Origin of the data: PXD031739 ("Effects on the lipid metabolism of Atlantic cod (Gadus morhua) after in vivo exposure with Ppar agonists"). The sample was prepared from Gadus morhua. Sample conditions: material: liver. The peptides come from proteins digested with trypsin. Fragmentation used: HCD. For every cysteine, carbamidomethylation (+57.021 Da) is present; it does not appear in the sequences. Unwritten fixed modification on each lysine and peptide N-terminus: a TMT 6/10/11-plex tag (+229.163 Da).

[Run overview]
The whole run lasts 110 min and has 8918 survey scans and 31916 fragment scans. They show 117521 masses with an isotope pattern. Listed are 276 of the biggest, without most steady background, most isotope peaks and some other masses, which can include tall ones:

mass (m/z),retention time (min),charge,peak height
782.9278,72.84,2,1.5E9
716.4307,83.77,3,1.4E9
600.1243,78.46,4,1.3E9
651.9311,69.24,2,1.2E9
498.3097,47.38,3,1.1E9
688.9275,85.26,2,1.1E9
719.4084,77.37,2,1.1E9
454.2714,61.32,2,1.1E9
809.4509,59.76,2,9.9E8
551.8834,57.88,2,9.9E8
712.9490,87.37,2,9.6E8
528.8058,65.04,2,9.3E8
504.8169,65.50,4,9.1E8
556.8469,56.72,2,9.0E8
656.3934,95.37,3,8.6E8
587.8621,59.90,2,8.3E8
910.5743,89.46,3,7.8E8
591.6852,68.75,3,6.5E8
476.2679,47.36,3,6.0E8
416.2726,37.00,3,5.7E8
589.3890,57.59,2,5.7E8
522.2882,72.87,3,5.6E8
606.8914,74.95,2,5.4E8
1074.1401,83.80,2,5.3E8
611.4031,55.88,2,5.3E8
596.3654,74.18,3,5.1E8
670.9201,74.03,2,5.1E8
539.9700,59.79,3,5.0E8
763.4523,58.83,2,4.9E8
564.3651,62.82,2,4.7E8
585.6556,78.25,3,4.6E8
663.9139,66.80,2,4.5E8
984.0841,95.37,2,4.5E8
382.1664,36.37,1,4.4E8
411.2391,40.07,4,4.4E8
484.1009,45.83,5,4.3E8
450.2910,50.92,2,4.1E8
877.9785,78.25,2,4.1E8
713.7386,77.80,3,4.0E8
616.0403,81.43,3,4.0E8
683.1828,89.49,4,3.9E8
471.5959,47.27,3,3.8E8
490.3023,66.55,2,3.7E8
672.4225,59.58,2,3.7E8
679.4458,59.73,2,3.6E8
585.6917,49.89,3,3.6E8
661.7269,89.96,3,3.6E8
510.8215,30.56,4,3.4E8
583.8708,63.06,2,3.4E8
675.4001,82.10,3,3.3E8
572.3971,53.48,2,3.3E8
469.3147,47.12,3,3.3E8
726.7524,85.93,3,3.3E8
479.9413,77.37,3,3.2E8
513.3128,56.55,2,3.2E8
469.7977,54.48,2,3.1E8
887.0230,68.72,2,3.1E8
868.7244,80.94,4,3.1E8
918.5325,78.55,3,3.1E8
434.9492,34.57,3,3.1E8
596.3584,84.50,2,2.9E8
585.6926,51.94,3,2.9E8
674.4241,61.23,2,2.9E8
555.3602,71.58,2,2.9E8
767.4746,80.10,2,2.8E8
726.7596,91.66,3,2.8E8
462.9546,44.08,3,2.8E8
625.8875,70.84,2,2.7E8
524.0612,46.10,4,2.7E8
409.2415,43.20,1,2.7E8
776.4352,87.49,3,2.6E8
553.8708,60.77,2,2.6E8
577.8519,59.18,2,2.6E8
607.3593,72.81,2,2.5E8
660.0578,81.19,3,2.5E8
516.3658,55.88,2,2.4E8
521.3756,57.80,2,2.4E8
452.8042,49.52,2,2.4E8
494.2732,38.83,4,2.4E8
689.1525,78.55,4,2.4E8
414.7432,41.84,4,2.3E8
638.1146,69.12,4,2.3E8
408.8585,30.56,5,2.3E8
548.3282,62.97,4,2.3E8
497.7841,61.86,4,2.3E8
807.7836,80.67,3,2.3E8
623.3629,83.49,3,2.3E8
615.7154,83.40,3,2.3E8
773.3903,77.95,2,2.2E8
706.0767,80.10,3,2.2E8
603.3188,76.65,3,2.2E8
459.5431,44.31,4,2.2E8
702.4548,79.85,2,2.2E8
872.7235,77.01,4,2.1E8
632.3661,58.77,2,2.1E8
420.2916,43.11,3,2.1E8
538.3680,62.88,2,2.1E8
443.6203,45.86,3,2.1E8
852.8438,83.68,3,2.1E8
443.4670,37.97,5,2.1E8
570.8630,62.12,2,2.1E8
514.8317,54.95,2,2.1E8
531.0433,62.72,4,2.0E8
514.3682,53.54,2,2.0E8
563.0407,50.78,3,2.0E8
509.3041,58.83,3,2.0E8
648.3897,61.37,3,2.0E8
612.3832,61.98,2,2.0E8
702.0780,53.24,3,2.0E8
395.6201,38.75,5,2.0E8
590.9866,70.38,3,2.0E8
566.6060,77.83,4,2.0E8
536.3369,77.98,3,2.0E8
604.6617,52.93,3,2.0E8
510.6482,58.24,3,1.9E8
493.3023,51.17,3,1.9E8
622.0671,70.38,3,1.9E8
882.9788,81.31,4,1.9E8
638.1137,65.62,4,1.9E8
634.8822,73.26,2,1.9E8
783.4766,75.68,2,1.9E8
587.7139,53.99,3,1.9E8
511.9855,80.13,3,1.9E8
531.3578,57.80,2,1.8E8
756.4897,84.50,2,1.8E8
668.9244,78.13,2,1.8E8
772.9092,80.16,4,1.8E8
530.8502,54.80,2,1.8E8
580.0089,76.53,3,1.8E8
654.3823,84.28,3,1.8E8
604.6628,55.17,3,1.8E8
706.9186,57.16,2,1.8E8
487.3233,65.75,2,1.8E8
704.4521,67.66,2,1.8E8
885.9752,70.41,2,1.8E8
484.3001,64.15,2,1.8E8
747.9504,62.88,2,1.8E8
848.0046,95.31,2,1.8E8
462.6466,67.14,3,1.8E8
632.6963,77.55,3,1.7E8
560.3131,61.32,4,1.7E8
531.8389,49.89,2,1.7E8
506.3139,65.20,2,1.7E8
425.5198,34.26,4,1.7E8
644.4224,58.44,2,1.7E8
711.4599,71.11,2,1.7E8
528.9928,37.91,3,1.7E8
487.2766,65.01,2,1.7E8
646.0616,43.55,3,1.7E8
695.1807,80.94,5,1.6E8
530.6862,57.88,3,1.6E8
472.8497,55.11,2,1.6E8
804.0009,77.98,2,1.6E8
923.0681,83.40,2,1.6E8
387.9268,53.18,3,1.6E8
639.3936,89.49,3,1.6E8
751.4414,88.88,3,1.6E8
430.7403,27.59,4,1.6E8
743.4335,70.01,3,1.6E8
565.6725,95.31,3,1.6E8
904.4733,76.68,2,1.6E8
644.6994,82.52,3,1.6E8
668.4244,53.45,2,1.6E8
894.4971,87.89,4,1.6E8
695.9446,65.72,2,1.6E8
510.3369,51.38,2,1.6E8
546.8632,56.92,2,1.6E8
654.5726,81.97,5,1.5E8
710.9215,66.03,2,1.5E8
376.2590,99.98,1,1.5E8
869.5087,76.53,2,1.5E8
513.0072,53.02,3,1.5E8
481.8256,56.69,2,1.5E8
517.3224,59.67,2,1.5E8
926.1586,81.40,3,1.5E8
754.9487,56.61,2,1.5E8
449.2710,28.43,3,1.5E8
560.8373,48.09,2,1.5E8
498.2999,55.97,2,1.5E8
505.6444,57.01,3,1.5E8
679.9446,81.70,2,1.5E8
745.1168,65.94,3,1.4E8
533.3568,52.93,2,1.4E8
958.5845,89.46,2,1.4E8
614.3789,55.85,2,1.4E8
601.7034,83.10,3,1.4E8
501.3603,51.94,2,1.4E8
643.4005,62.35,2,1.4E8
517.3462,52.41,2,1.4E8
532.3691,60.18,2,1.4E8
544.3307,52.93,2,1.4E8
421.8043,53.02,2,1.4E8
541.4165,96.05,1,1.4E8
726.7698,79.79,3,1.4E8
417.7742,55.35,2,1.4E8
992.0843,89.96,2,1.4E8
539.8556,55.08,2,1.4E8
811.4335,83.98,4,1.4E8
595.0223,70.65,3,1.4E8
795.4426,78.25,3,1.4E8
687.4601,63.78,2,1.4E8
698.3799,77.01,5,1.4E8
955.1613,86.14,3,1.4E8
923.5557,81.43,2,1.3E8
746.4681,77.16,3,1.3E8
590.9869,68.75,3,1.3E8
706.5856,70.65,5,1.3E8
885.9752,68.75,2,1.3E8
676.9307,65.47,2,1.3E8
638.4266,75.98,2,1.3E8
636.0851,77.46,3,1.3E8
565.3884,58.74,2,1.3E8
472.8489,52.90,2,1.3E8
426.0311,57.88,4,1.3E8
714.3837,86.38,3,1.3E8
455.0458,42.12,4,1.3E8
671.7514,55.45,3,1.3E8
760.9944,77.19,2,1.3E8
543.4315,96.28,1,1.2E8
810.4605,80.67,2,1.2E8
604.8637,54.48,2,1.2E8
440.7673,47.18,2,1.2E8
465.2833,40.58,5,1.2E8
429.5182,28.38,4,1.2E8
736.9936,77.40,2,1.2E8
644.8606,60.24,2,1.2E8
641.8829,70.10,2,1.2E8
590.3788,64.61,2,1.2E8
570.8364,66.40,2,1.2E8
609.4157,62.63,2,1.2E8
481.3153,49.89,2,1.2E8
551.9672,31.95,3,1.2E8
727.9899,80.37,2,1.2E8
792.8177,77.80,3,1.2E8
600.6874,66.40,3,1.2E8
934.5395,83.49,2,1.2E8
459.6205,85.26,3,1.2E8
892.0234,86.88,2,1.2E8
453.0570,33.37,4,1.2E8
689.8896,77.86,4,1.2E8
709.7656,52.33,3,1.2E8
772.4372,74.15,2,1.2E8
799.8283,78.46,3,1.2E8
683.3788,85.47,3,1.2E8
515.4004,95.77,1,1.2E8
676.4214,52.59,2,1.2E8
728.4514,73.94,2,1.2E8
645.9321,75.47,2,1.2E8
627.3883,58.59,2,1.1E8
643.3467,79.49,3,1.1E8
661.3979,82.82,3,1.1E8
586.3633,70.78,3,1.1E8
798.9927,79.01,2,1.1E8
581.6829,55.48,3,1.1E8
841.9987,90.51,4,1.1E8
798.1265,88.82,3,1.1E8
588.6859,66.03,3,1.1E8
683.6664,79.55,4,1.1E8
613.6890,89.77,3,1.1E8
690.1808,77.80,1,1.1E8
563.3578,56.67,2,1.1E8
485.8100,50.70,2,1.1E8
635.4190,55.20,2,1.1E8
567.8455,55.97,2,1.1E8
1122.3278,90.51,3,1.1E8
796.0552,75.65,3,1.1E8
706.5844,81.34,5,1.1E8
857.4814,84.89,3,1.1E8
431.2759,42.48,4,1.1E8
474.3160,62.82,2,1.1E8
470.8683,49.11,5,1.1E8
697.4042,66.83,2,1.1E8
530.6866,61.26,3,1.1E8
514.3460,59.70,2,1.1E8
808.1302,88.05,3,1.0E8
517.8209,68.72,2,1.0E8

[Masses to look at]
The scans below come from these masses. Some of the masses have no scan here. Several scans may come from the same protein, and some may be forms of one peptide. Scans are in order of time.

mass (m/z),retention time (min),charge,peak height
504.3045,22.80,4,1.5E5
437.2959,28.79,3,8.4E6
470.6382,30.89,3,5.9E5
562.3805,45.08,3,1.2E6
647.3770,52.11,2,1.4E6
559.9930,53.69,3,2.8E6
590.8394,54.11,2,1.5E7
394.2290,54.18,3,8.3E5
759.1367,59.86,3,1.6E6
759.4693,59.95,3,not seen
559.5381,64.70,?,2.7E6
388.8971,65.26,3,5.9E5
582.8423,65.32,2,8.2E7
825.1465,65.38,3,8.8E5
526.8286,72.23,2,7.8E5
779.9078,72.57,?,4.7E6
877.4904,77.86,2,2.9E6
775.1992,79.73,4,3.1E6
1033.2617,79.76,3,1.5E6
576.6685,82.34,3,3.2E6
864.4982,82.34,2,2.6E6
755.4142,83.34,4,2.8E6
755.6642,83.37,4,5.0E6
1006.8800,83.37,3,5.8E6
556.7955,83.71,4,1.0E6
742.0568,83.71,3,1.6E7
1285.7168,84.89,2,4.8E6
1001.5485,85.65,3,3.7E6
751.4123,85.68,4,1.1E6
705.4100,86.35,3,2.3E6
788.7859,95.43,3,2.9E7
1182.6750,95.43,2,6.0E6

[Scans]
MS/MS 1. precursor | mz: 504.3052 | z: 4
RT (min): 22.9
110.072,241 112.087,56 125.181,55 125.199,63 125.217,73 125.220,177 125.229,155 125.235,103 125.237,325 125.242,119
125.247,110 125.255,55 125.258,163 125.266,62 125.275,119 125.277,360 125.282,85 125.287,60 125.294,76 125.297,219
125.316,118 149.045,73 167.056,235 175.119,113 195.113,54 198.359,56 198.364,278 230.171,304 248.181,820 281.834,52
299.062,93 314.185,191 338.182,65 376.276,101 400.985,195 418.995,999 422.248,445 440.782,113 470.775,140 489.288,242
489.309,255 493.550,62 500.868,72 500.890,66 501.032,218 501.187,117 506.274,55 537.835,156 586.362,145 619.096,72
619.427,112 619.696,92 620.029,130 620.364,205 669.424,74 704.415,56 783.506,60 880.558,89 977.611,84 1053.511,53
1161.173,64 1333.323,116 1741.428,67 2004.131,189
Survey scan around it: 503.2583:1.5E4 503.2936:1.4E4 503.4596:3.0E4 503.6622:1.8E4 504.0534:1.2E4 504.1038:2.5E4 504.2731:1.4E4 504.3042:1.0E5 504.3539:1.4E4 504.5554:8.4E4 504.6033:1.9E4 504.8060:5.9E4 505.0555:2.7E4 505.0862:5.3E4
Marked peaks:
175.119	y1
783.506	y5
880.558	y6
440.782	y6++
977.611	y7
489.309	y7++
537.835	y8++
586.362	y9++
489.288	b3
422.248	b6++
470.775	b7++
669.424	y4-NH3
112.087	immonium R-NH3
230.171	whole tag
Potential peptides:
- TGTPTRPPPPPPGKR | confident, 99%

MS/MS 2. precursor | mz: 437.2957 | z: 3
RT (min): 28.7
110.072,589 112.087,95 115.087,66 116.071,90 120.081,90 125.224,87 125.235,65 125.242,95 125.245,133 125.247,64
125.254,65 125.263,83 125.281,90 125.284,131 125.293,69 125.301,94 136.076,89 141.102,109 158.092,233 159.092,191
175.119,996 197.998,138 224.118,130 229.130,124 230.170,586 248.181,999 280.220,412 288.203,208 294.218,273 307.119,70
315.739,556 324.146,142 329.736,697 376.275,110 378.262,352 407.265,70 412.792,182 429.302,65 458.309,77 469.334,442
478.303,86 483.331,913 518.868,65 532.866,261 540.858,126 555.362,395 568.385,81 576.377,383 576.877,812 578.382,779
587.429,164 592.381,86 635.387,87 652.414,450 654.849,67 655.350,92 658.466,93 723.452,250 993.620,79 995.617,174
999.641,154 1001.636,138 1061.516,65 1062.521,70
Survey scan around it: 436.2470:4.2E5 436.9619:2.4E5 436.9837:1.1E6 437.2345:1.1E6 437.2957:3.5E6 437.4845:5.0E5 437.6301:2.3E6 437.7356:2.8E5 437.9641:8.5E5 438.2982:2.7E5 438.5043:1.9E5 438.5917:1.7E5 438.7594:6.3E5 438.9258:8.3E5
Marked peaks:
175.119	y1
458.309	y4
555.362	y5
652.414	y6
723.452	y7
587.429	b1
294.218	b1++
658.466	b2
329.736	b2++
378.262	b3++
483.331	b5++
532.866	b6++
568.385	b7++
158.092	y1-NH3
229.130	y2-NH3
635.387	y6-NH3
407.265	int. PPLV
478.303	int. PPLVA
112.087	immonium R-NH3
230.170	whole tag
Potential peptides:
- KAPPLVAR | confident, 99%

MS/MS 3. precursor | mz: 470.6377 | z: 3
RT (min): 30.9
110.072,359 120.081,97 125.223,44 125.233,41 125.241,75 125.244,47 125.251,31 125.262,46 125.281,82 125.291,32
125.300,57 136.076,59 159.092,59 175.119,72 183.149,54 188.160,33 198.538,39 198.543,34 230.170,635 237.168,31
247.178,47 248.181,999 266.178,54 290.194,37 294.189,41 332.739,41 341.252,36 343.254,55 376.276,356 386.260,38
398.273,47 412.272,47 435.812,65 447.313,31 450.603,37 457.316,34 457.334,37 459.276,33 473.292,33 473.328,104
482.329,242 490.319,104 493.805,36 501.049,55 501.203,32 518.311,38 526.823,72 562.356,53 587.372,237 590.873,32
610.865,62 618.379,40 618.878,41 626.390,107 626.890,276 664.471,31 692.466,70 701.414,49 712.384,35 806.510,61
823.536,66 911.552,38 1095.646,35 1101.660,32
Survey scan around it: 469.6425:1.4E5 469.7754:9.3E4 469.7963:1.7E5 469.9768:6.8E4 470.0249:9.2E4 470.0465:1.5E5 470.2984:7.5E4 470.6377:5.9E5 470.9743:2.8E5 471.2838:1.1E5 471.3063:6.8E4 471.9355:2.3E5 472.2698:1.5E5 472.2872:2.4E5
Marked peaks:
376.276	y1
490.319	y2
587.372	y3
294.189	y3++
701.414	y4
911.552	y6
343.254	b1
823.536	b5
412.272	b5++
473.292	y2-NH3
482.329	b2-NH3
290.194	b3-NH3++
692.466	b4-NH3
806.510	b5-NH3
230.170	whole tag
Potential peptides:
- LRPINPNK | confident, 99%

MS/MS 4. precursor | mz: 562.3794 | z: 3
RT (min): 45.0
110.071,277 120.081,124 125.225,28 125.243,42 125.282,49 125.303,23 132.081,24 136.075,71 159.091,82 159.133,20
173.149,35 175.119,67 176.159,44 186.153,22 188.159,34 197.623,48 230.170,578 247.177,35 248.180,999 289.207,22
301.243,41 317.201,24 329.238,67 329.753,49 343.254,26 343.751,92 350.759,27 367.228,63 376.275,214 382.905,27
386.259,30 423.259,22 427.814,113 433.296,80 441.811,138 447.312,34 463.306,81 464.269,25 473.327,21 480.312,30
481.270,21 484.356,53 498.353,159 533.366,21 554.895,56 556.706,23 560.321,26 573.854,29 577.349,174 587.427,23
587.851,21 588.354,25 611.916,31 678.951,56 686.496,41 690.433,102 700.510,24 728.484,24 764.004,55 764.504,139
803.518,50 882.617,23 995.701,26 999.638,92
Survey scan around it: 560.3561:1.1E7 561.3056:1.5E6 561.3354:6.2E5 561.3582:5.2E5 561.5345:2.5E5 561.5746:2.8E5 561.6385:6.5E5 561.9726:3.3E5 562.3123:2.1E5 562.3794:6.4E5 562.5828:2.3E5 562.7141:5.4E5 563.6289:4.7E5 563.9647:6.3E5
Marked peaks:
376.275	y1
463.306	y2
577.349	y3
690.433	y4
803.518	y5
999.638	y7
678.951	y8++
329.238	b1
686.496	b2
343.751	b2++
882.617	b4
441.811	b4++
995.701	b5
498.353	b5++
554.895	b6++
611.916	b7++
560.321	y3-NH3
433.296	b4-NH3++
301.243	a1
556.706	prec-NH3+++
230.170	whole tag
Potential peptides:
- VKPVLLNSK | probable, 85%
- VKPVLINSK | unlikely, 10%

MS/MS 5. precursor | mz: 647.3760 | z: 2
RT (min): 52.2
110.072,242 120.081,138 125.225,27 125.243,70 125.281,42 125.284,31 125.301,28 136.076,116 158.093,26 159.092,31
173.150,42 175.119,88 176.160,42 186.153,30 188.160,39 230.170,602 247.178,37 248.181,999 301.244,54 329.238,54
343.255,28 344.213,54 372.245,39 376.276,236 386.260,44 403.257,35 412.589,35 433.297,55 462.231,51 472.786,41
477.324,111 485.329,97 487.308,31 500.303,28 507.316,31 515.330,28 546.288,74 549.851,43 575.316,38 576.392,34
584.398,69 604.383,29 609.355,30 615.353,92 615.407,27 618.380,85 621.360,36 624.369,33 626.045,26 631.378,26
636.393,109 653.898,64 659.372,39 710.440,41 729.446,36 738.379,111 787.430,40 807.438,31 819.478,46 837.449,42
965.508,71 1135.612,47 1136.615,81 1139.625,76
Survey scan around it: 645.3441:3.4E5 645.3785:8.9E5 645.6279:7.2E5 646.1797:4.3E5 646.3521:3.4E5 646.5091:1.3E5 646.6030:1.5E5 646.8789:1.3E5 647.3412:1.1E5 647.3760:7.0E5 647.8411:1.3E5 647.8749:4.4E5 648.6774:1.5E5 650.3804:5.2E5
Marked peaks:
376.276	y1
507.316	y2
621.360	y3
807.438	y4
965.508	y6
329.238	b1
386.260	b2
487.308	b3
787.430	b5
301.244	a1
159.092	immonium W
230.170	whole tag
Potential peptides:
- VGTWNMK | probable, 90%

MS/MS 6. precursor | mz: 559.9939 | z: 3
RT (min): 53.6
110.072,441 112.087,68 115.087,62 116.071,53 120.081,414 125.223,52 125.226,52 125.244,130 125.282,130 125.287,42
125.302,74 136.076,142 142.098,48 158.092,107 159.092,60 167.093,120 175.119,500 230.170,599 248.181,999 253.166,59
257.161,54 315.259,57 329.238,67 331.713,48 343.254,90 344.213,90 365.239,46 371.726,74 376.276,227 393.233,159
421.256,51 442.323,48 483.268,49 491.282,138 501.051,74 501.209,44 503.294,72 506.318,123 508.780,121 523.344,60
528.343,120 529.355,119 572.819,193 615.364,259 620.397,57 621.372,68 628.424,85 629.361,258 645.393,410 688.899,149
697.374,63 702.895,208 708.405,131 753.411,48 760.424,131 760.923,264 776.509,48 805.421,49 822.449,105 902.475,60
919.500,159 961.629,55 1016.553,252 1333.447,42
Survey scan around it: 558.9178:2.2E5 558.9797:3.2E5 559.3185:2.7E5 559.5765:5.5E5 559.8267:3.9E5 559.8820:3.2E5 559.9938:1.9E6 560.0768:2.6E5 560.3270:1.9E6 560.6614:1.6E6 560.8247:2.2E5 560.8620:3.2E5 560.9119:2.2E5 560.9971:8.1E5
Marked peaks:
175.119	y1
421.256	y3
621.372	y5
708.405	y6
822.449	y7
919.500	y8
1016.553	y9
508.780	y9++
393.233	b1
506.318	b2
331.713	b3++
572.819	b8++
629.361	b9++
702.895	b10++
158.092	y1-NH3
257.161	y2-NH3
805.421	y7-NH3
902.475	y8-NH3
645.393	b3-NH3
371.726	b4-NH3++
365.239	a1
112.087	immonium R-NH3
120.081	immonium F
136.076	immonium Y
230.170	whole tag
Potential peptides:
- YLRPPNSSLFVR | confident, 99%

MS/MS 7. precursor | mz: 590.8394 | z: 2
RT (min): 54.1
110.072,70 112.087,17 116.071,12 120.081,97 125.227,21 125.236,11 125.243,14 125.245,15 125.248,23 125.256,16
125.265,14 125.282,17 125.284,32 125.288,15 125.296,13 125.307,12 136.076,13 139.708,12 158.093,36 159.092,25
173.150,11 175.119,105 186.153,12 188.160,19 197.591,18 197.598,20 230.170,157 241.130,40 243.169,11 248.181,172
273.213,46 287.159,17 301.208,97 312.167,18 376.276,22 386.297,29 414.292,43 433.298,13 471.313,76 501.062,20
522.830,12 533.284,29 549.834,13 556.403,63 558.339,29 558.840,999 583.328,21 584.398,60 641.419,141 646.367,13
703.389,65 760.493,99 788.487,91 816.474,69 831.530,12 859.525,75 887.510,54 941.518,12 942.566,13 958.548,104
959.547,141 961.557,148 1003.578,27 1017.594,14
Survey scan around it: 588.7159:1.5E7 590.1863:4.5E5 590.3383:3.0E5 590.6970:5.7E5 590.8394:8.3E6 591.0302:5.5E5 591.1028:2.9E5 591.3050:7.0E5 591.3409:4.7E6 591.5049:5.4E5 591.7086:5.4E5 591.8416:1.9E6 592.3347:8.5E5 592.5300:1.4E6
Marked peaks:
175.119	y1
301.208	b1
414.292	b2
471.313	b3
584.398	b4
641.419	b5
788.487	b6
859.525	b7
158.093	y1-NH3
533.284	y5-CH4SO
646.367	y6-CH4SO
703.389	y7-CH4SO
816.474	y8-CH4SO
942.566	b8-CH4SO
273.213	a1
386.297	a2
556.403	a4
760.493	a6
831.530	a7
558.840	prec-CH4SO++
112.087	immonium R-NH3
120.081	immonium F
230.170	whole tag
Potential peptides:
- ALGIGFAM[Oxidation]R | confident, 99%

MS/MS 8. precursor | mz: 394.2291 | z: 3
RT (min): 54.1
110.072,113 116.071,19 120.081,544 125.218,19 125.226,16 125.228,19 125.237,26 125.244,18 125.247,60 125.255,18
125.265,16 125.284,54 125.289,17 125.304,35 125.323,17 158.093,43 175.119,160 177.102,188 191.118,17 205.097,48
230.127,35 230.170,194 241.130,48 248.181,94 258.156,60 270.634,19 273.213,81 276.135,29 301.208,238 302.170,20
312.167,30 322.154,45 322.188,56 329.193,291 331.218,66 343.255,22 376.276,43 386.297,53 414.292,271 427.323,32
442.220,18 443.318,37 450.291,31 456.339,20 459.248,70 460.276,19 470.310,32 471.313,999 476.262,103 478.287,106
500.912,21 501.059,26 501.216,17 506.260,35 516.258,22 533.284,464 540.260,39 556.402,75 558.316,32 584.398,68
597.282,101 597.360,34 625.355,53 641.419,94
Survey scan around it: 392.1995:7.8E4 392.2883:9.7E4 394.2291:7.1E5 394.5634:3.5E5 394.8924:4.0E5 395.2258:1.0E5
Same neutral mass as scan 7, in a different charge state and at about the same time. Recurring here: scan 7's b1, b2, b3, b4, b5 and y1.
Marked peaks:
175.119	y1
322.154	y2
540.260	y4
270.634	y4++
597.282	y5
301.208	b1
414.292	b2
471.313	b3
584.398	b4
641.419	b5
158.093	y1-NH3
258.156	y2-CH4SO
329.193	y3-CH4SO
476.262	y4-CH4SO
533.284	y5-CH4SO
273.213	a1
386.297	a2
443.318	a3
556.402	a4
177.102	int. GF-CO
205.097	int. GF
276.135	int. GFA
120.081	immonium F
230.170	whole tag
Potential peptides:
- ALGIGFAM[Oxidation]R | confident, 99%

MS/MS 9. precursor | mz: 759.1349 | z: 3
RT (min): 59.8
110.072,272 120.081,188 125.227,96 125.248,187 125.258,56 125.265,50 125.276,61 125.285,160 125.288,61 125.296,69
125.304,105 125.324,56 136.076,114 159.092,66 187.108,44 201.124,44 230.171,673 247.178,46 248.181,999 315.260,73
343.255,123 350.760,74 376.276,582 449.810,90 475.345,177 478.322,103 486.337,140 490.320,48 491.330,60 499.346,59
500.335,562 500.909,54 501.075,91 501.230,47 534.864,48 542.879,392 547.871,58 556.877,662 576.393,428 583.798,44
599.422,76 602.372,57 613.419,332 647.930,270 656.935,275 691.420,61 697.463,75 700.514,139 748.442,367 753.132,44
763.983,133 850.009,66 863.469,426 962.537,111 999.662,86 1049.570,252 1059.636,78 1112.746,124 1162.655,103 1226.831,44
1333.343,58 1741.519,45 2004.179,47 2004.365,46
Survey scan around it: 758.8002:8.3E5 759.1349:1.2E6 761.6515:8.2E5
Marked peaks:
376.276	y1
475.345	y2
576.393	y3
691.420	y4
748.442	y5
863.469	y6
962.537	y7
1049.570	y8
1162.655	y9
343.255	b1
700.514	b2
350.760	b2++
449.810	b4++
999.662	b5
500.335	b5++
1112.746	b6
556.877	b6++
613.419	b7++
656.935	b8++
763.983	b10++
850.009	b12++
491.330	b5-H2O++
547.871	b6-H2O++
647.930	b8-H2O++
697.463	b9-H2O++
315.260	a1
753.132	prec-NH3+++
187.108	int. SV
201.124	int. IS
230.171	whole tag
Potential peptides:
- IKPTTIISVDGDTVK at M+1 | confident, 99%

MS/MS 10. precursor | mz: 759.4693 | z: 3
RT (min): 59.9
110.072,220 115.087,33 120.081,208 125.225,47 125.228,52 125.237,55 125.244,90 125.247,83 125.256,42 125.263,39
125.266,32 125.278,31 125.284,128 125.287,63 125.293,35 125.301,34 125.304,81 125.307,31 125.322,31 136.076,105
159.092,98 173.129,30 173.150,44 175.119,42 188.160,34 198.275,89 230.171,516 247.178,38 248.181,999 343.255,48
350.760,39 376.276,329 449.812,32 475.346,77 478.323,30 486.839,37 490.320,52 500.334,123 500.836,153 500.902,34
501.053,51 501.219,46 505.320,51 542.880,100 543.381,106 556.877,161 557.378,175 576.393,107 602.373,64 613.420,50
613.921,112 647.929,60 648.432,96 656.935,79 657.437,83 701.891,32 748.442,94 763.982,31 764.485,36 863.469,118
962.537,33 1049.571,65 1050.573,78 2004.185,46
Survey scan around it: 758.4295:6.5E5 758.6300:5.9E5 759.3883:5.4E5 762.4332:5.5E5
Marked peaks:
376.276	y1
475.346	y2
576.393	y3
748.442	y5
863.469	y6
962.537	y7
1049.571	y8
343.255	b1
350.760	b2++
449.812	b4++
500.334	b5++
556.877	b6++
613.420	b7++
656.935	b8++
763.982	b10++
647.929	b8-H2O++
230.171	whole tag
500.836	b5++ iso1
557.378	b6++ iso1
613.921	b7++ iso1
648.432	b8-H2O++ iso1
657.437	b8++ iso1
764.485	b10++ iso1
1050.573	y8 iso1
Potential peptides:
- IKPTTIISVDGDTVK at M+2 | confident, 99%

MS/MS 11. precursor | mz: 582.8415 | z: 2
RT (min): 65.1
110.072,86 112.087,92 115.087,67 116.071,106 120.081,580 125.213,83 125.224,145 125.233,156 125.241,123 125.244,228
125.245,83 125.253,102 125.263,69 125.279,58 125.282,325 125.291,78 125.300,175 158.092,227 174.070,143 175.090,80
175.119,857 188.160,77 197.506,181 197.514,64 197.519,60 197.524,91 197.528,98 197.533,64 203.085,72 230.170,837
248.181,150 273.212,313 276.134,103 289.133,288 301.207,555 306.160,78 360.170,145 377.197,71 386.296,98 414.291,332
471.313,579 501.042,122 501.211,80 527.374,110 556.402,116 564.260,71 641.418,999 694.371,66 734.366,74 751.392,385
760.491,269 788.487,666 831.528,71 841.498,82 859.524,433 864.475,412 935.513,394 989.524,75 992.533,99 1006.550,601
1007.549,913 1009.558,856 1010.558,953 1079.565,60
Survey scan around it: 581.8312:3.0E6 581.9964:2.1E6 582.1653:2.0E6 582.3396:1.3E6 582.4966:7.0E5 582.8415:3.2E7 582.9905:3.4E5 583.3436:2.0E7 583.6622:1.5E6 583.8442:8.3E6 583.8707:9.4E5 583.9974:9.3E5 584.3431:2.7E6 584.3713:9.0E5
Relative to scan 7, this peptide measures about 16.00 Da lighter. Recurring here: scan 7's b1, b2, b3, b5, b6, b7 and y1.
Marked peaks:
175.119	y1
306.160	y2
377.197	y3
694.371	y6
751.392	y7
864.475	y8
301.207	b1
414.291	b2
471.313	b3
641.418	b5
788.487	b6
859.524	b7
158.092	y1-NH3
289.133	y2-NH3
360.170	y3-NH3
564.260	y5-NH3
734.366	y7-NH3
273.212	a1
386.296	a2
760.491	a6
831.528	a7
175.090	int. AM-CO
203.085	int. AM
276.134	int. GFA
112.087	immonium R-NH3
120.081	immonium F
230.170	whole tag
Potential peptides:
- ALGIGFAMR | confident, 99%

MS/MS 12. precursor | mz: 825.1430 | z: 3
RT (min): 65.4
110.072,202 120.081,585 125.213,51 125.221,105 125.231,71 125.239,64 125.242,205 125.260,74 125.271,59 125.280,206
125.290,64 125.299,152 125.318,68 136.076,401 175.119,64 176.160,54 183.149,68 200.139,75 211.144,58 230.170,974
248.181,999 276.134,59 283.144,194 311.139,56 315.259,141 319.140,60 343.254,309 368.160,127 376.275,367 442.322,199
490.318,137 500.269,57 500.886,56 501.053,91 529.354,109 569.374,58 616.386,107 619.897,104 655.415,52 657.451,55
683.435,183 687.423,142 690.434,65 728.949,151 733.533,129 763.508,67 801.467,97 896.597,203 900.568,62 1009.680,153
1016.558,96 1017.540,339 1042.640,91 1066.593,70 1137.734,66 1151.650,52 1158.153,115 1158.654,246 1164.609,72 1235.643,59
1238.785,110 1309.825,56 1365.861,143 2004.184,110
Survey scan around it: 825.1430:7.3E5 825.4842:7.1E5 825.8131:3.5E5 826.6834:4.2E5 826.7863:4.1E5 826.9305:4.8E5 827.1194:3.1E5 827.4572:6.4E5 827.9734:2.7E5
Marked peaks:
376.275	y1
733.533	y2
896.597	y3
1009.680	y4
1137.734	y5
569.374	y5++
1238.785	y6
619.897	y6++
1309.825	y7
655.415	y7++
728.949	y8++
1016.558	y14++
343.254	b1
442.322	b2
529.354	b3
616.386	b4
687.423	b5
801.467	b6
1017.540	b8
1164.609	b9
1235.643	b10
315.259	a1
120.081	immonium F
136.076	immonium Y
230.170	whole tag
Potential peptides:
- LVSSANTDFATQLYKK | probable, 90%

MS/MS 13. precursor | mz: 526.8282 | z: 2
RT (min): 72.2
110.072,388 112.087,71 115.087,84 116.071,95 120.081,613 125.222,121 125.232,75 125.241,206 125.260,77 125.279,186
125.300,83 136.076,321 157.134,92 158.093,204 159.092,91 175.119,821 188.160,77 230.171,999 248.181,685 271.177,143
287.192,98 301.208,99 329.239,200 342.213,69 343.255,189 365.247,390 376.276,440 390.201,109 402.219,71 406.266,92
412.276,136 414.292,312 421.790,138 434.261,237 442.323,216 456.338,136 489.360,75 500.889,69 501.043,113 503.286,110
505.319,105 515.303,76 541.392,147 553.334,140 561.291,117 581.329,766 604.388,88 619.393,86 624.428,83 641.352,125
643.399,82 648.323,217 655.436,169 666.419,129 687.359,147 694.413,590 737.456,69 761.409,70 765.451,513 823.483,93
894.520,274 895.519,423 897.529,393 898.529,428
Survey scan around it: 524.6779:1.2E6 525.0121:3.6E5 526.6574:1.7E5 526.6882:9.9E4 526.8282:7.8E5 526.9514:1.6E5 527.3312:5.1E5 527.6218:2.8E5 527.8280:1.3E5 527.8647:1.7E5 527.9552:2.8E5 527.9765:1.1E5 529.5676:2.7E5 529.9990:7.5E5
Marked peaks:
175.119	y1
619.393	y5
287.192	b1
434.261	b2
581.329	b3
694.413	b4
765.451	b5
158.093	y1-NH3
271.177	y2-NH3
342.213	y3-NH3
406.266	a2
553.334	a3
666.419	a4
737.456	a5
112.087	immonium R-NH3
120.081	immonium F
230.171	whole tag
Potential peptides:
- GFFIALR | probable, 90%

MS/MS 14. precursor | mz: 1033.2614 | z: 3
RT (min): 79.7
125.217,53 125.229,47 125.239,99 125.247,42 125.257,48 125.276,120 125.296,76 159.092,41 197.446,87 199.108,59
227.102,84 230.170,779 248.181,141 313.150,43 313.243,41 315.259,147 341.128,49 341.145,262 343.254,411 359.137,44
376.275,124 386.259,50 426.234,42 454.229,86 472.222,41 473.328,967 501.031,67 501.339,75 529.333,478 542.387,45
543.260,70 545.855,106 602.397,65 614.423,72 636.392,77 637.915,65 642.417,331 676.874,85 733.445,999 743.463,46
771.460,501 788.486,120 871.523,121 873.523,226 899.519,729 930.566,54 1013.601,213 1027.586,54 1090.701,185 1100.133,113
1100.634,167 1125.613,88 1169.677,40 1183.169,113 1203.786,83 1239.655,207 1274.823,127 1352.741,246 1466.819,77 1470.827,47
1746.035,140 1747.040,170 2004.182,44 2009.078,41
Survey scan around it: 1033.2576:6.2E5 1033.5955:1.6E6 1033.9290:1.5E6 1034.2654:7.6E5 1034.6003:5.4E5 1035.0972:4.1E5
Marked peaks:
376.275	y1
473.328	y2
636.392	y3
733.445	y4
1090.701	y5
545.855	y5++
1203.786	y6
602.397	y6++
1274.823	y7
637.915	y7++
1746.035	y11
873.523	y11++
1100.133	y15++
343.254	b1
529.333	b2
642.417	b3
771.460	b4
899.519	b5
1125.613	b7
1239.655	b8
1352.741	b9
1183.169	b16++
315.259	a1
501.339	a2
614.423	a3
743.463	a4
871.523	a5
1027.586	prec-NH3+++
199.108	int. PT
227.102	int. PE
341.128	int. PTC-H2O
341.145	int. PEN
359.137	int. PTC
426.234	int. NLPT
454.229	int. PENL
472.222	int. LPTC
542.387	int. ALK
543.260	int. PTCLA
159.092	immonium W
230.170	whole tag
1100.634	y15++ iso1
1747.040	y11 iso1
Potential peptides:
- LWIEQPENLPTCLALKPYPK | confident, 99%

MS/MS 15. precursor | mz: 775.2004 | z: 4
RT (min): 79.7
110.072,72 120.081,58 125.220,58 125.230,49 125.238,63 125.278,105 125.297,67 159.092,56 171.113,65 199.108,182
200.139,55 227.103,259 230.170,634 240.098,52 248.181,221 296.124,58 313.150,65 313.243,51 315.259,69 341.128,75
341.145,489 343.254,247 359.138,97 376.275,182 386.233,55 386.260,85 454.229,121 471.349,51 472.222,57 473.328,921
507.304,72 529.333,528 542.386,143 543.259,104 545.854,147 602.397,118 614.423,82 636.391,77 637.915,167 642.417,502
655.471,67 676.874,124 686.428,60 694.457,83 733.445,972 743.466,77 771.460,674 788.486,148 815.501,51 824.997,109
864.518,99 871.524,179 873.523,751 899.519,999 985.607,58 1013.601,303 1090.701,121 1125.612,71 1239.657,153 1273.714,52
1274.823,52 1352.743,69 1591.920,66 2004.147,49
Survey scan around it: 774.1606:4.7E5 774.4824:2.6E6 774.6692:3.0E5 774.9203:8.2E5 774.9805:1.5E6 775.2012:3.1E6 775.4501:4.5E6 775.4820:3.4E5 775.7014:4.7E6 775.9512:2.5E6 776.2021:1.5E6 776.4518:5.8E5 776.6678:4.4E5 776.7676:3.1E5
The same neutral mass as scan 14, in a different charge state and at about the same time. The peaks in common include scan 14's y3, y4, y5, y5++, y6++, y7, y7++ and y11++.
Marked peaks:
376.275	y1
473.328	y2
636.391	y3
733.445	y4
1090.701	y5
545.854	y5++
602.397	y6++
1274.823	y7
637.915	y7++
694.457	y8++
824.997	y10++
873.523	y11++
343.254	b1
529.333	b2
642.417	b3
771.460	b4
899.519	b5
1125.612	b7
1239.657	b8
1352.743	b9
864.518	y11-H2O++
315.259	a1
614.423	a3
743.466	a4
871.524	a5
171.113	int. PT-CO
199.108	int. PT
227.103	int. PE
341.128	int. PTC-H2O
341.145	int. PEN
359.138	int. PTC
454.229	int. PENL
471.349	int. LK
472.222	int. LPTC
542.386	int. ALK
543.259	int. PTCLA
655.471	int. LALK
159.092	immonium W
230.170	whole tag
Potential peptides:
- LWIEQPENLPTCLALKPYPK | confident, 99%

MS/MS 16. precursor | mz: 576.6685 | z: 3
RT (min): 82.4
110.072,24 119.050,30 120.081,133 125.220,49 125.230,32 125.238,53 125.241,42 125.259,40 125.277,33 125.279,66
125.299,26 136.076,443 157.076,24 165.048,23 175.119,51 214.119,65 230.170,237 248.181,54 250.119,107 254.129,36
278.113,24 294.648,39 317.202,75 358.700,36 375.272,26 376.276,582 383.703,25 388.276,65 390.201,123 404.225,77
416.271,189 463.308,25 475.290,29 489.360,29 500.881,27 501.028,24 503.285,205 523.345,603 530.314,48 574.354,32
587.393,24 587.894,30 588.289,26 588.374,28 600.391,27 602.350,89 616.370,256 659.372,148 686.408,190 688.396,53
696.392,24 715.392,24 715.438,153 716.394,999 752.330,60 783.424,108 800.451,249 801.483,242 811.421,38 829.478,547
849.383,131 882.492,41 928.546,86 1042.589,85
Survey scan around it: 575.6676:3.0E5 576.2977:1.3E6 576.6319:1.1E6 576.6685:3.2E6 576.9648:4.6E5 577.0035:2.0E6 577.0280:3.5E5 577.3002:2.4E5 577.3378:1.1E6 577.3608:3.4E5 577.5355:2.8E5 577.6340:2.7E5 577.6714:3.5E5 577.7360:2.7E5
Marked peaks:
376.276	y1
523.345	y2
686.408	y3
800.451	y4
317.202	b1
416.271	b2
602.350	b3
659.372	b4
716.394	b5
829.478	b6
928.546	b7
1042.589	b8
783.424	y4-NH3
882.492	y5-NH3
388.276	a2
574.354	a3
688.396	a5
801.483	a6
214.119	int. VN
250.119	int. NY-CO
278.113	int. NY
120.081	immonium F
136.076	immonium Y
230.170	whole tag
Potential peptides:
- SVWGGLVNYFK | confident, 99%

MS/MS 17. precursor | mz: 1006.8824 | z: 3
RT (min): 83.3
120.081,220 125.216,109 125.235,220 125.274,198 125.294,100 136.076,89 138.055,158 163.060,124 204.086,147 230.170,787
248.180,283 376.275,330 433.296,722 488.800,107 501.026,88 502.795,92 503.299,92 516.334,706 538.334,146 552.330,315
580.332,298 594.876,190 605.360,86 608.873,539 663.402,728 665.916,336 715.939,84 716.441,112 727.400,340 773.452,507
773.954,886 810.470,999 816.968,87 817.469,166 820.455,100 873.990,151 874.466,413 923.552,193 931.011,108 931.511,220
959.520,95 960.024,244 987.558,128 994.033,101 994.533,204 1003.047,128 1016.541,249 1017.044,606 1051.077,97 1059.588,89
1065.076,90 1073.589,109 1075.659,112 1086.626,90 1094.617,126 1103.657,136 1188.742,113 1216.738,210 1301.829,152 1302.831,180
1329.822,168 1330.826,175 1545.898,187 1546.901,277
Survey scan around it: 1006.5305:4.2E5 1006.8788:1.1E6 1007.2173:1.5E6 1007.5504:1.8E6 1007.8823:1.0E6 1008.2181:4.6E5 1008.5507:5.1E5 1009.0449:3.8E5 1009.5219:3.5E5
Marked peaks:
376.275	y1
433.296	y2
580.332	y3
727.400	y4
874.466	y5
987.558	y6
502.795	b6++
1103.657	b7
552.330	b7++
1216.738	b8
608.873	b8++
1329.822	b9
715.939	b10++
1545.898	b11
773.452	b11++
816.968	b12++
873.990	b13++
931.011	b14++
959.520	b15++
1016.541	b16++
516.334	y3-CH4SO
663.402	y4-CH4SO
810.470	y5-CH4SO
923.552	y6-CH4SO
1094.617	y8-CH4SO
1086.626	b7-NH3
1075.659	a7
1188.742	a8
1301.829	a9
120.081	immonium F
230.170	whole tag
503.299	b6++ iso1
716.441	b10++ iso1
773.954	b11++ iso1
817.469	b12++ iso1
931.511	b14++ iso1
1302.831	a9 iso1
1330.826	b9 iso1
1546.901	b11 iso1
Potential peptides:
- FNRPFIVLITDSNNGNIFFM[Oxidation]GK | confident, 99%

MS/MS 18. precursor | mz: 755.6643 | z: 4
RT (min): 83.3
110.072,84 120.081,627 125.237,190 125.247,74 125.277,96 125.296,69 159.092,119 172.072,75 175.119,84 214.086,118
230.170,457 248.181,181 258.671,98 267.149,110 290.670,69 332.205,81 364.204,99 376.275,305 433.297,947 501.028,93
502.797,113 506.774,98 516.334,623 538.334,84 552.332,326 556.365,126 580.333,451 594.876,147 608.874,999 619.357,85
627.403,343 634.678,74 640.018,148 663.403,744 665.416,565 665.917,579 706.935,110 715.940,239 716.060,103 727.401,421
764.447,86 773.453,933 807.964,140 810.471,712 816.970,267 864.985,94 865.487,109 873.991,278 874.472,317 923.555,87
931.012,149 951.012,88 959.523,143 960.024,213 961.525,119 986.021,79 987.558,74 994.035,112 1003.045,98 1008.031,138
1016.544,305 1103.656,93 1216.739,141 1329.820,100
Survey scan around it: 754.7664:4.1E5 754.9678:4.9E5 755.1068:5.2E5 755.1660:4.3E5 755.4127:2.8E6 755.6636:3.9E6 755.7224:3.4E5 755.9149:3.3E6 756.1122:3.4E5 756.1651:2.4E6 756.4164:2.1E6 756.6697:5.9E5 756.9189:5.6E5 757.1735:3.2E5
Marked peaks:
376.275	y1
433.297	y2
580.333	y3
290.670	y3++
727.401	y4
364.204	y4++
874.472	y5
987.558	y6
1008.031	y16++
502.797	b6++
1103.656	b7
552.332	b7++
1216.739	b8
608.874	b8++
1329.820	b9
665.416	b9++
715.940	b10++
773.453	b11++
816.970	b12++
873.991	b13++
931.012	b14++
959.523	b15++
1016.544	b16++
516.334	y3-CH4SO
258.671	y3-CH4SO++
663.403	y4-CH4SO
332.205	y4-CH4SO++
810.471	y5-CH4SO
923.555	y6-CH4SO
706.935	b10-H2O++
764.447	b11-H2O++
807.964	b12-H2O++
864.985	b13-H2O++
951.012	b15-NH3++
172.072	int. NG
120.081	immonium F
230.170	whole tag
665.917	b9++ iso1
865.487	b13-H2O++ iso1
960.024	b15++ iso1
Potential peptides:
- FNRPFIVLITDSNNGNIFFM[Oxidation]GK at M+1 | confident, 99%

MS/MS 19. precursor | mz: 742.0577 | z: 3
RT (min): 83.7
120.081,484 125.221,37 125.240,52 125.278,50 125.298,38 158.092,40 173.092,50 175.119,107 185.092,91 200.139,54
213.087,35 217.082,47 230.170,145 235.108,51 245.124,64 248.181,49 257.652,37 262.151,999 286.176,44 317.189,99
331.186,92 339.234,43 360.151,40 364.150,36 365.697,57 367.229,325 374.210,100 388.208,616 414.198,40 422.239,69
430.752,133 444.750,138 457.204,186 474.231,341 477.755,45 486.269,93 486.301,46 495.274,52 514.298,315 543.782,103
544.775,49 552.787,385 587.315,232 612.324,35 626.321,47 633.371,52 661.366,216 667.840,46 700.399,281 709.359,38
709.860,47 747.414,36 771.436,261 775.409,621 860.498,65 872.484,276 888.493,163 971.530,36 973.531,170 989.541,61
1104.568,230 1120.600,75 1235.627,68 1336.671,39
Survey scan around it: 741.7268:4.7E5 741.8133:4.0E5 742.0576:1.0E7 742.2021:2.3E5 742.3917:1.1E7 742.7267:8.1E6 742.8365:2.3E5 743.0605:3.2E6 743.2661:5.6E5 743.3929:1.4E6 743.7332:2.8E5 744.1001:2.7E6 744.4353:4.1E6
Marked peaks:
175.119	y1
262.151	y2
474.231	y4
587.315	y5
700.399	y6
771.436	y7
872.484	y8
973.531	y9
1120.600	y10
1235.627	y11
1336.671	y12
367.229	b1
514.298	b2
257.652	b2++
661.366	b3
331.186	b3++
775.409	b4
388.208	b4++
888.493	b5
444.750	b5++
989.541	b6
495.274	b6++
1104.568	b7
552.787	b7++
626.321	b8++
158.092	y1-NH3
245.124	y2-NH3
360.151	y3-NH3
457.204	y4-NH3
971.530	b6-H2O
486.269	b6-H2O++
543.782	b7-H2O++
667.840	b9-H2O++
339.234	a1
486.301	a2
633.371	a3
747.414	a4
860.498	a5
173.092	int. TA
185.092	int. PD-CO
213.087	int. PD
217.082	int. TD
286.176	int. TAL
364.150	int. TDF
120.081	immonium F
230.170	whole tag
Potential peptides:
- HFFNITDFTTALLPDSR | confident, 99%

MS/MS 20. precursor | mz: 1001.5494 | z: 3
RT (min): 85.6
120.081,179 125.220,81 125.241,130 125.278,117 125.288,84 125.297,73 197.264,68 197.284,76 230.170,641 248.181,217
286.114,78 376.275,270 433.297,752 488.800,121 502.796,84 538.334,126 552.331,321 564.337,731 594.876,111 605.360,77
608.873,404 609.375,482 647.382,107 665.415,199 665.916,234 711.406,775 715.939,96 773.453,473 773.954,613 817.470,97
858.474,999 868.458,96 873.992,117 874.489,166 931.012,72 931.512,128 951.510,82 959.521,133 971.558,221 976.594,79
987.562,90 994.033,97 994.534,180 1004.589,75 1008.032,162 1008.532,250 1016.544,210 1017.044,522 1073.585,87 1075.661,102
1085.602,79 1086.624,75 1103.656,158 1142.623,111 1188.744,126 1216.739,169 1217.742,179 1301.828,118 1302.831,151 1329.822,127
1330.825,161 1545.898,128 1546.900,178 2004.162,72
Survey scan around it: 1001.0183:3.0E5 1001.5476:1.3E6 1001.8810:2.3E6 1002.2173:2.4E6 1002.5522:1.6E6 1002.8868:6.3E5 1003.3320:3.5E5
Against scan 17, the neutral mass is about 16.00 Da lighter. Recurring here: that scan's b11, b11++, b13++, b14++, b15++, b16++, y1 and y2. Moved by the same mass: scan 17's y3 to 564.337, y4 to 711.406, y5 to 858.474, y6 to 971.558.
Marked peaks:
376.275	y1
433.297	y2
564.337	y3
711.406	y4
858.474	y5
971.558	y6
1085.602	y7
1142.623	y8
647.382	b3
1004.589	b6
502.796	b6++
1103.656	b7
552.331	b7++
1216.739	b8
608.873	b8++
1329.822	b9
665.415	b9++
715.939	b10++
1545.898	b11
773.453	b11++
873.992	b13++
931.012	b14++
959.521	b15++
1016.544	b16++
987.562	b6-NH3
1086.624	b7-NH3
1008.032	b16-NH3++
976.594	a6
1075.661	a7
1188.744	a8
1301.828	a9
286.114	int. NNG
120.081	immonium F
230.170	whole tag
609.375	b8++ iso1
665.916	b9++ iso1
773.954	b11++ iso1
874.489	b13++ iso1
931.512	b14++ iso1
1008.532	b16-NH3++ iso1
1217.742	b8 iso1
1302.831	a9 iso1
1330.825	b9 iso1
1546.900	b11 iso1
Potential peptides:
- FNRPFIVLITDSNNGNIFFMGK | confident, 99%

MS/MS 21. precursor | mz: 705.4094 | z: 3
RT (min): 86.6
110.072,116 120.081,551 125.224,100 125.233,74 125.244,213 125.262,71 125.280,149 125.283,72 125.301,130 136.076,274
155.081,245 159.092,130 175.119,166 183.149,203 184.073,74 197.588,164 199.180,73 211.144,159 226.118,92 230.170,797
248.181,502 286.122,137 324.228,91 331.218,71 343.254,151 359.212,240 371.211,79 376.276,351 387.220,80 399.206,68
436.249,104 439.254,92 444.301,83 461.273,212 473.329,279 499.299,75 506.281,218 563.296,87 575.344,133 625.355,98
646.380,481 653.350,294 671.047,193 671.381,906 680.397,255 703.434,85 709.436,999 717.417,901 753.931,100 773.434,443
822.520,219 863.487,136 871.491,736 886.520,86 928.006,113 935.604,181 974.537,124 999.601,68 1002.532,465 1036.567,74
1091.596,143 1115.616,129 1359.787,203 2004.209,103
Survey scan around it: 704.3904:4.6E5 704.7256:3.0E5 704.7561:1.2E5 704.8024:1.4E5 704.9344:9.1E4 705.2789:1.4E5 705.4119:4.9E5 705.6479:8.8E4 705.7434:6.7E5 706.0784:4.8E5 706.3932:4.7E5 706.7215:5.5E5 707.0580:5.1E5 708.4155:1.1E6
Marked peaks:
175.119	y1
563.296	y4
773.434	y6
387.220	y6++
886.520	y7
999.601	y8
343.254	b1
444.301	b2
575.344	b3
646.380	b4
717.417	b5
871.491	b7
1002.532	b8
1115.616	b9
499.299	y4-CH4SO
709.436	y6-CH4SO
822.520	y7-CH4SO
935.604	y8-CH4SO
974.537	a8
226.118	int. APG
286.122	int. PGM
324.228	int. ILP
399.206	int. PGMI
230.170	whole tag
Potential peptides:
- ITMAAPGMIILPIIM[Oxidation]QR | confident, 99%

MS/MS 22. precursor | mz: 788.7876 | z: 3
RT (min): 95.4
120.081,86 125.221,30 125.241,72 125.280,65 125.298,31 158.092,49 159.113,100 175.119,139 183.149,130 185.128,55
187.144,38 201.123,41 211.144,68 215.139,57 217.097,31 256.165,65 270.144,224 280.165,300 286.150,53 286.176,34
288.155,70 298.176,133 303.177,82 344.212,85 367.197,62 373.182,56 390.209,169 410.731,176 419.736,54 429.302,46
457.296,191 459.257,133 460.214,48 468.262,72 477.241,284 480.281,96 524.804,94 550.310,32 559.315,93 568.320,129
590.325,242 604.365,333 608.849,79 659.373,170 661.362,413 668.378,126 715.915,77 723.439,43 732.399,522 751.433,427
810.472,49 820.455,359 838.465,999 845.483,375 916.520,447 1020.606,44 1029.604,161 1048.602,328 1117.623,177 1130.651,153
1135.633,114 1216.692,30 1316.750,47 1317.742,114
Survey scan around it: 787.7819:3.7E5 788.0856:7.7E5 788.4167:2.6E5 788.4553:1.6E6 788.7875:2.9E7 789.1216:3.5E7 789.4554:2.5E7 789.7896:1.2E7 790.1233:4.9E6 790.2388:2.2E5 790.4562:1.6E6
Marked peaks:
175.119	y1
303.177	y3
390.209	y4
477.241	y5
590.325	y6
661.362	y7
732.399	y8
845.483	y9
916.520	y10
1029.604	y11
1130.651	y12
1316.750	y14
344.212	b1
457.296	b2
604.365	b3
751.433	b4
838.465	b5
1048.602	b7
1135.633	b8
158.092	y1-NH3
286.150	y3-NH3
373.182	y4-NH3
460.214	y5-NH3
820.455	b5-H2O
1117.623	b8-H2O
1216.692	b9-H2O
1317.742	b10-H2O
429.302	a2
723.439	a4
810.472	a5
1020.606	a7
183.149	int. PI-CO
185.128	int. LA
187.144	int. TL-CO
201.123	int. IS
211.144	int. PI
215.139	int. TL
256.165	int. ALA
270.144	int. SVT-H2O
280.165	int. SPI-H2O
286.176	int. TLA
288.155	int. SVT
298.176	int. SPI
120.081	immonium F
Potential peptides:
- NIFFSPISVTLALAALSSGAR | confident, 99%

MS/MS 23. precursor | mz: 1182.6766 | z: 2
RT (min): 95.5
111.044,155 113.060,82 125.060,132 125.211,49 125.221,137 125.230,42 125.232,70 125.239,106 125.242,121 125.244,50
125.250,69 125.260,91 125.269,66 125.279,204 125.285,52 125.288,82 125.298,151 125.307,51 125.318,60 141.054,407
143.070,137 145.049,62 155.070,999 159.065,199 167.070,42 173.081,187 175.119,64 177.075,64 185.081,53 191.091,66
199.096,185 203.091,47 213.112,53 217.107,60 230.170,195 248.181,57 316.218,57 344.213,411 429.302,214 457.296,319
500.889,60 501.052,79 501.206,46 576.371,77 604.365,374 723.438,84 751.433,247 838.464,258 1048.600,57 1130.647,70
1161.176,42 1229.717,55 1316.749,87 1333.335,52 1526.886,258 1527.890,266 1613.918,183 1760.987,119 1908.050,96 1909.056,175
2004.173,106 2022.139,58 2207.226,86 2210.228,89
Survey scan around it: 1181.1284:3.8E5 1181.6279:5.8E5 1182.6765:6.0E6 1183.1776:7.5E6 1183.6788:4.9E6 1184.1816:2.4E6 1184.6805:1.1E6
The same neutral mass as scan 22, in a different charge state and at about the same time. Shared peaks include that scan's b2, b3, b4, b5, b7, y1, y12 and y14.
Marked peaks:
175.119	y1
1130.647	y12
1229.717	y13
1316.749	y14
1526.886	y16
1613.918	y17
1760.987	y18
1908.050	y19
344.213	b1
457.296	b2
604.365	b3
751.433	b4
838.464	b5
1048.600	b7
316.218	a1
429.302	a2
576.371	a3
723.438	a4
230.170	whole tag
1527.890	y16 iso1
1909.056	y19 iso1
Potential peptides:
- NIFFSPISVTLALAALSSGAR | probable, 90%

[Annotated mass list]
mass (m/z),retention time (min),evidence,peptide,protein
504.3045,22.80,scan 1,TGTPTRPPPPPPGKR,Epidermal growth factor receptor pathway substrate 15 (A0A8C4ZI32)
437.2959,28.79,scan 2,KAPPLVAR,SFXN2
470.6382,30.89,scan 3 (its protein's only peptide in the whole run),LRPINPNK,Agenet-like domain-containing protein (A0A8C5B4Z4) (rests on one peptide)
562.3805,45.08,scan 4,VKPVLLNSK,Epidermal growth factor receptor pathway substrate 15 (A0A8C4ZI32)
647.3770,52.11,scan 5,VGTWNMK,FABP3
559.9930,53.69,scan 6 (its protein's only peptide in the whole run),YLRPPNSSLFVR,RRM domain-containing protein (A0A8C5B9W5) (rests on one peptide)
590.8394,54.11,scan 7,ALGIGFAM[Oxidation]R,FABP3
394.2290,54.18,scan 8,ALGIGFAM[Oxidation]R,FABP3
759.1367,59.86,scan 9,IKPTTIISVDGDTVK at M+1,FABP3
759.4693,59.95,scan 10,IKPTTIISVDGDTVK at M+2,FABP3
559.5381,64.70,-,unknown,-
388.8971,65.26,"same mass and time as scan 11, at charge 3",ALGIGFAMR,FABP3
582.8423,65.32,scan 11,ALGIGFAMR,FABP3
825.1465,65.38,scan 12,LVSSANTDFATQLYKK,Thyroxine-binding globulin (A0A8C4ZNP4)
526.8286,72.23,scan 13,GFFIALR,a variant or close relative of Epidermal growth factor receptor pathway substrate 15 (A0A8C4ZI32)
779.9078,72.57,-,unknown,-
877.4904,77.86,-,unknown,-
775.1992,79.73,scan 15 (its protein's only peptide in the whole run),LWIEQPENLPTCLALKPYPK,peptidyl-tRNA hydrolase (A0A8C5A3F7) (rests on one peptide)
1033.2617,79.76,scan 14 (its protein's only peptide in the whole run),LWIEQPENLPTCLALKPYPK,peptidyl-tRNA hydrolase (A0A8C5A3F7) (rests on one peptide)
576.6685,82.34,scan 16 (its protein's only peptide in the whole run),SVWGGLVNYFK,snap29 (rests on one peptide)
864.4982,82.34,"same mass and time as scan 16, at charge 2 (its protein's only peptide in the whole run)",SVWGGLVNYFK,snap29 (rests on one peptide)
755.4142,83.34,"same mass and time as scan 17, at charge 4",FNRPFIVLITDSNNGNIFFM[Oxidation]GK,Thyroxine-binding globulin (A0A8C4ZNP4)
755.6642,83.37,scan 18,FNRPFIVLITDSNNGNIFFM[Oxidation]GK at M+1,Thyroxine-binding globulin (A0A8C4ZNP4)
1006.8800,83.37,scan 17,FNRPFIVLITDSNNGNIFFM[Oxidation]GK,Thyroxine-binding globulin (A0A8C4ZNP4)
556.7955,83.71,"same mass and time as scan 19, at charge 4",HFFNITDFTTALLPDSR,SFXN2
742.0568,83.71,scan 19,HFFNITDFTTALLPDSR,SFXN2
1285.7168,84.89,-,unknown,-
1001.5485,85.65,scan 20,FNRPFIVLITDSNNGNIFFMGK,Thyroxine-binding globulin (A0A8C4ZNP4)
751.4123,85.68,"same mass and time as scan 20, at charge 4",FNRPFIVLITDSNNGNIFFMGK,Thyroxine-binding globulin (A0A8C4ZNP4)
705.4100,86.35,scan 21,ITMAAPGMIILPIIM[Oxidation]QR,SFXN2
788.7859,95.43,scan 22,NIFFSPISVTLALAALSSGAR,Thyroxine-binding globulin (A0A8C4ZNP4)
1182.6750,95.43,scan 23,NIFFSPISVTLALAALSSGAR,Thyroxine-binding globulin (A0A8C4ZNP4)

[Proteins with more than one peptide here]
- Scans 1, 4 and 13: 3 peptides of Epidermal growth factor receptor pathway substrate 15 (A0A8C4ZI32) or of its close relatives.
- Scans 2, 19 and 21: 3 peptides of Sidoreflexin (SFXN2, A0A8C5BIT6). These scans cover residues 32-48, 176-183 and 239-255 of its 328 residues.
- Scans 5, 7, 8, 9, 10 and 11: 3 peptides of Fatty acid binding protein 3, muscle and heart (FABP3, A0A8C5F6V2). These scans cover residues 76-82, 93-101 and 107-121 of its 203 residues.
- Scans 12, 17, 18, 20, 22 and 23: 3 peptides of Thyroxine-binding globulin (LOC115553729, A0A8C4ZNP4). These scans cover residues 49-64, 75-95 and 391-412 of its 418 residues.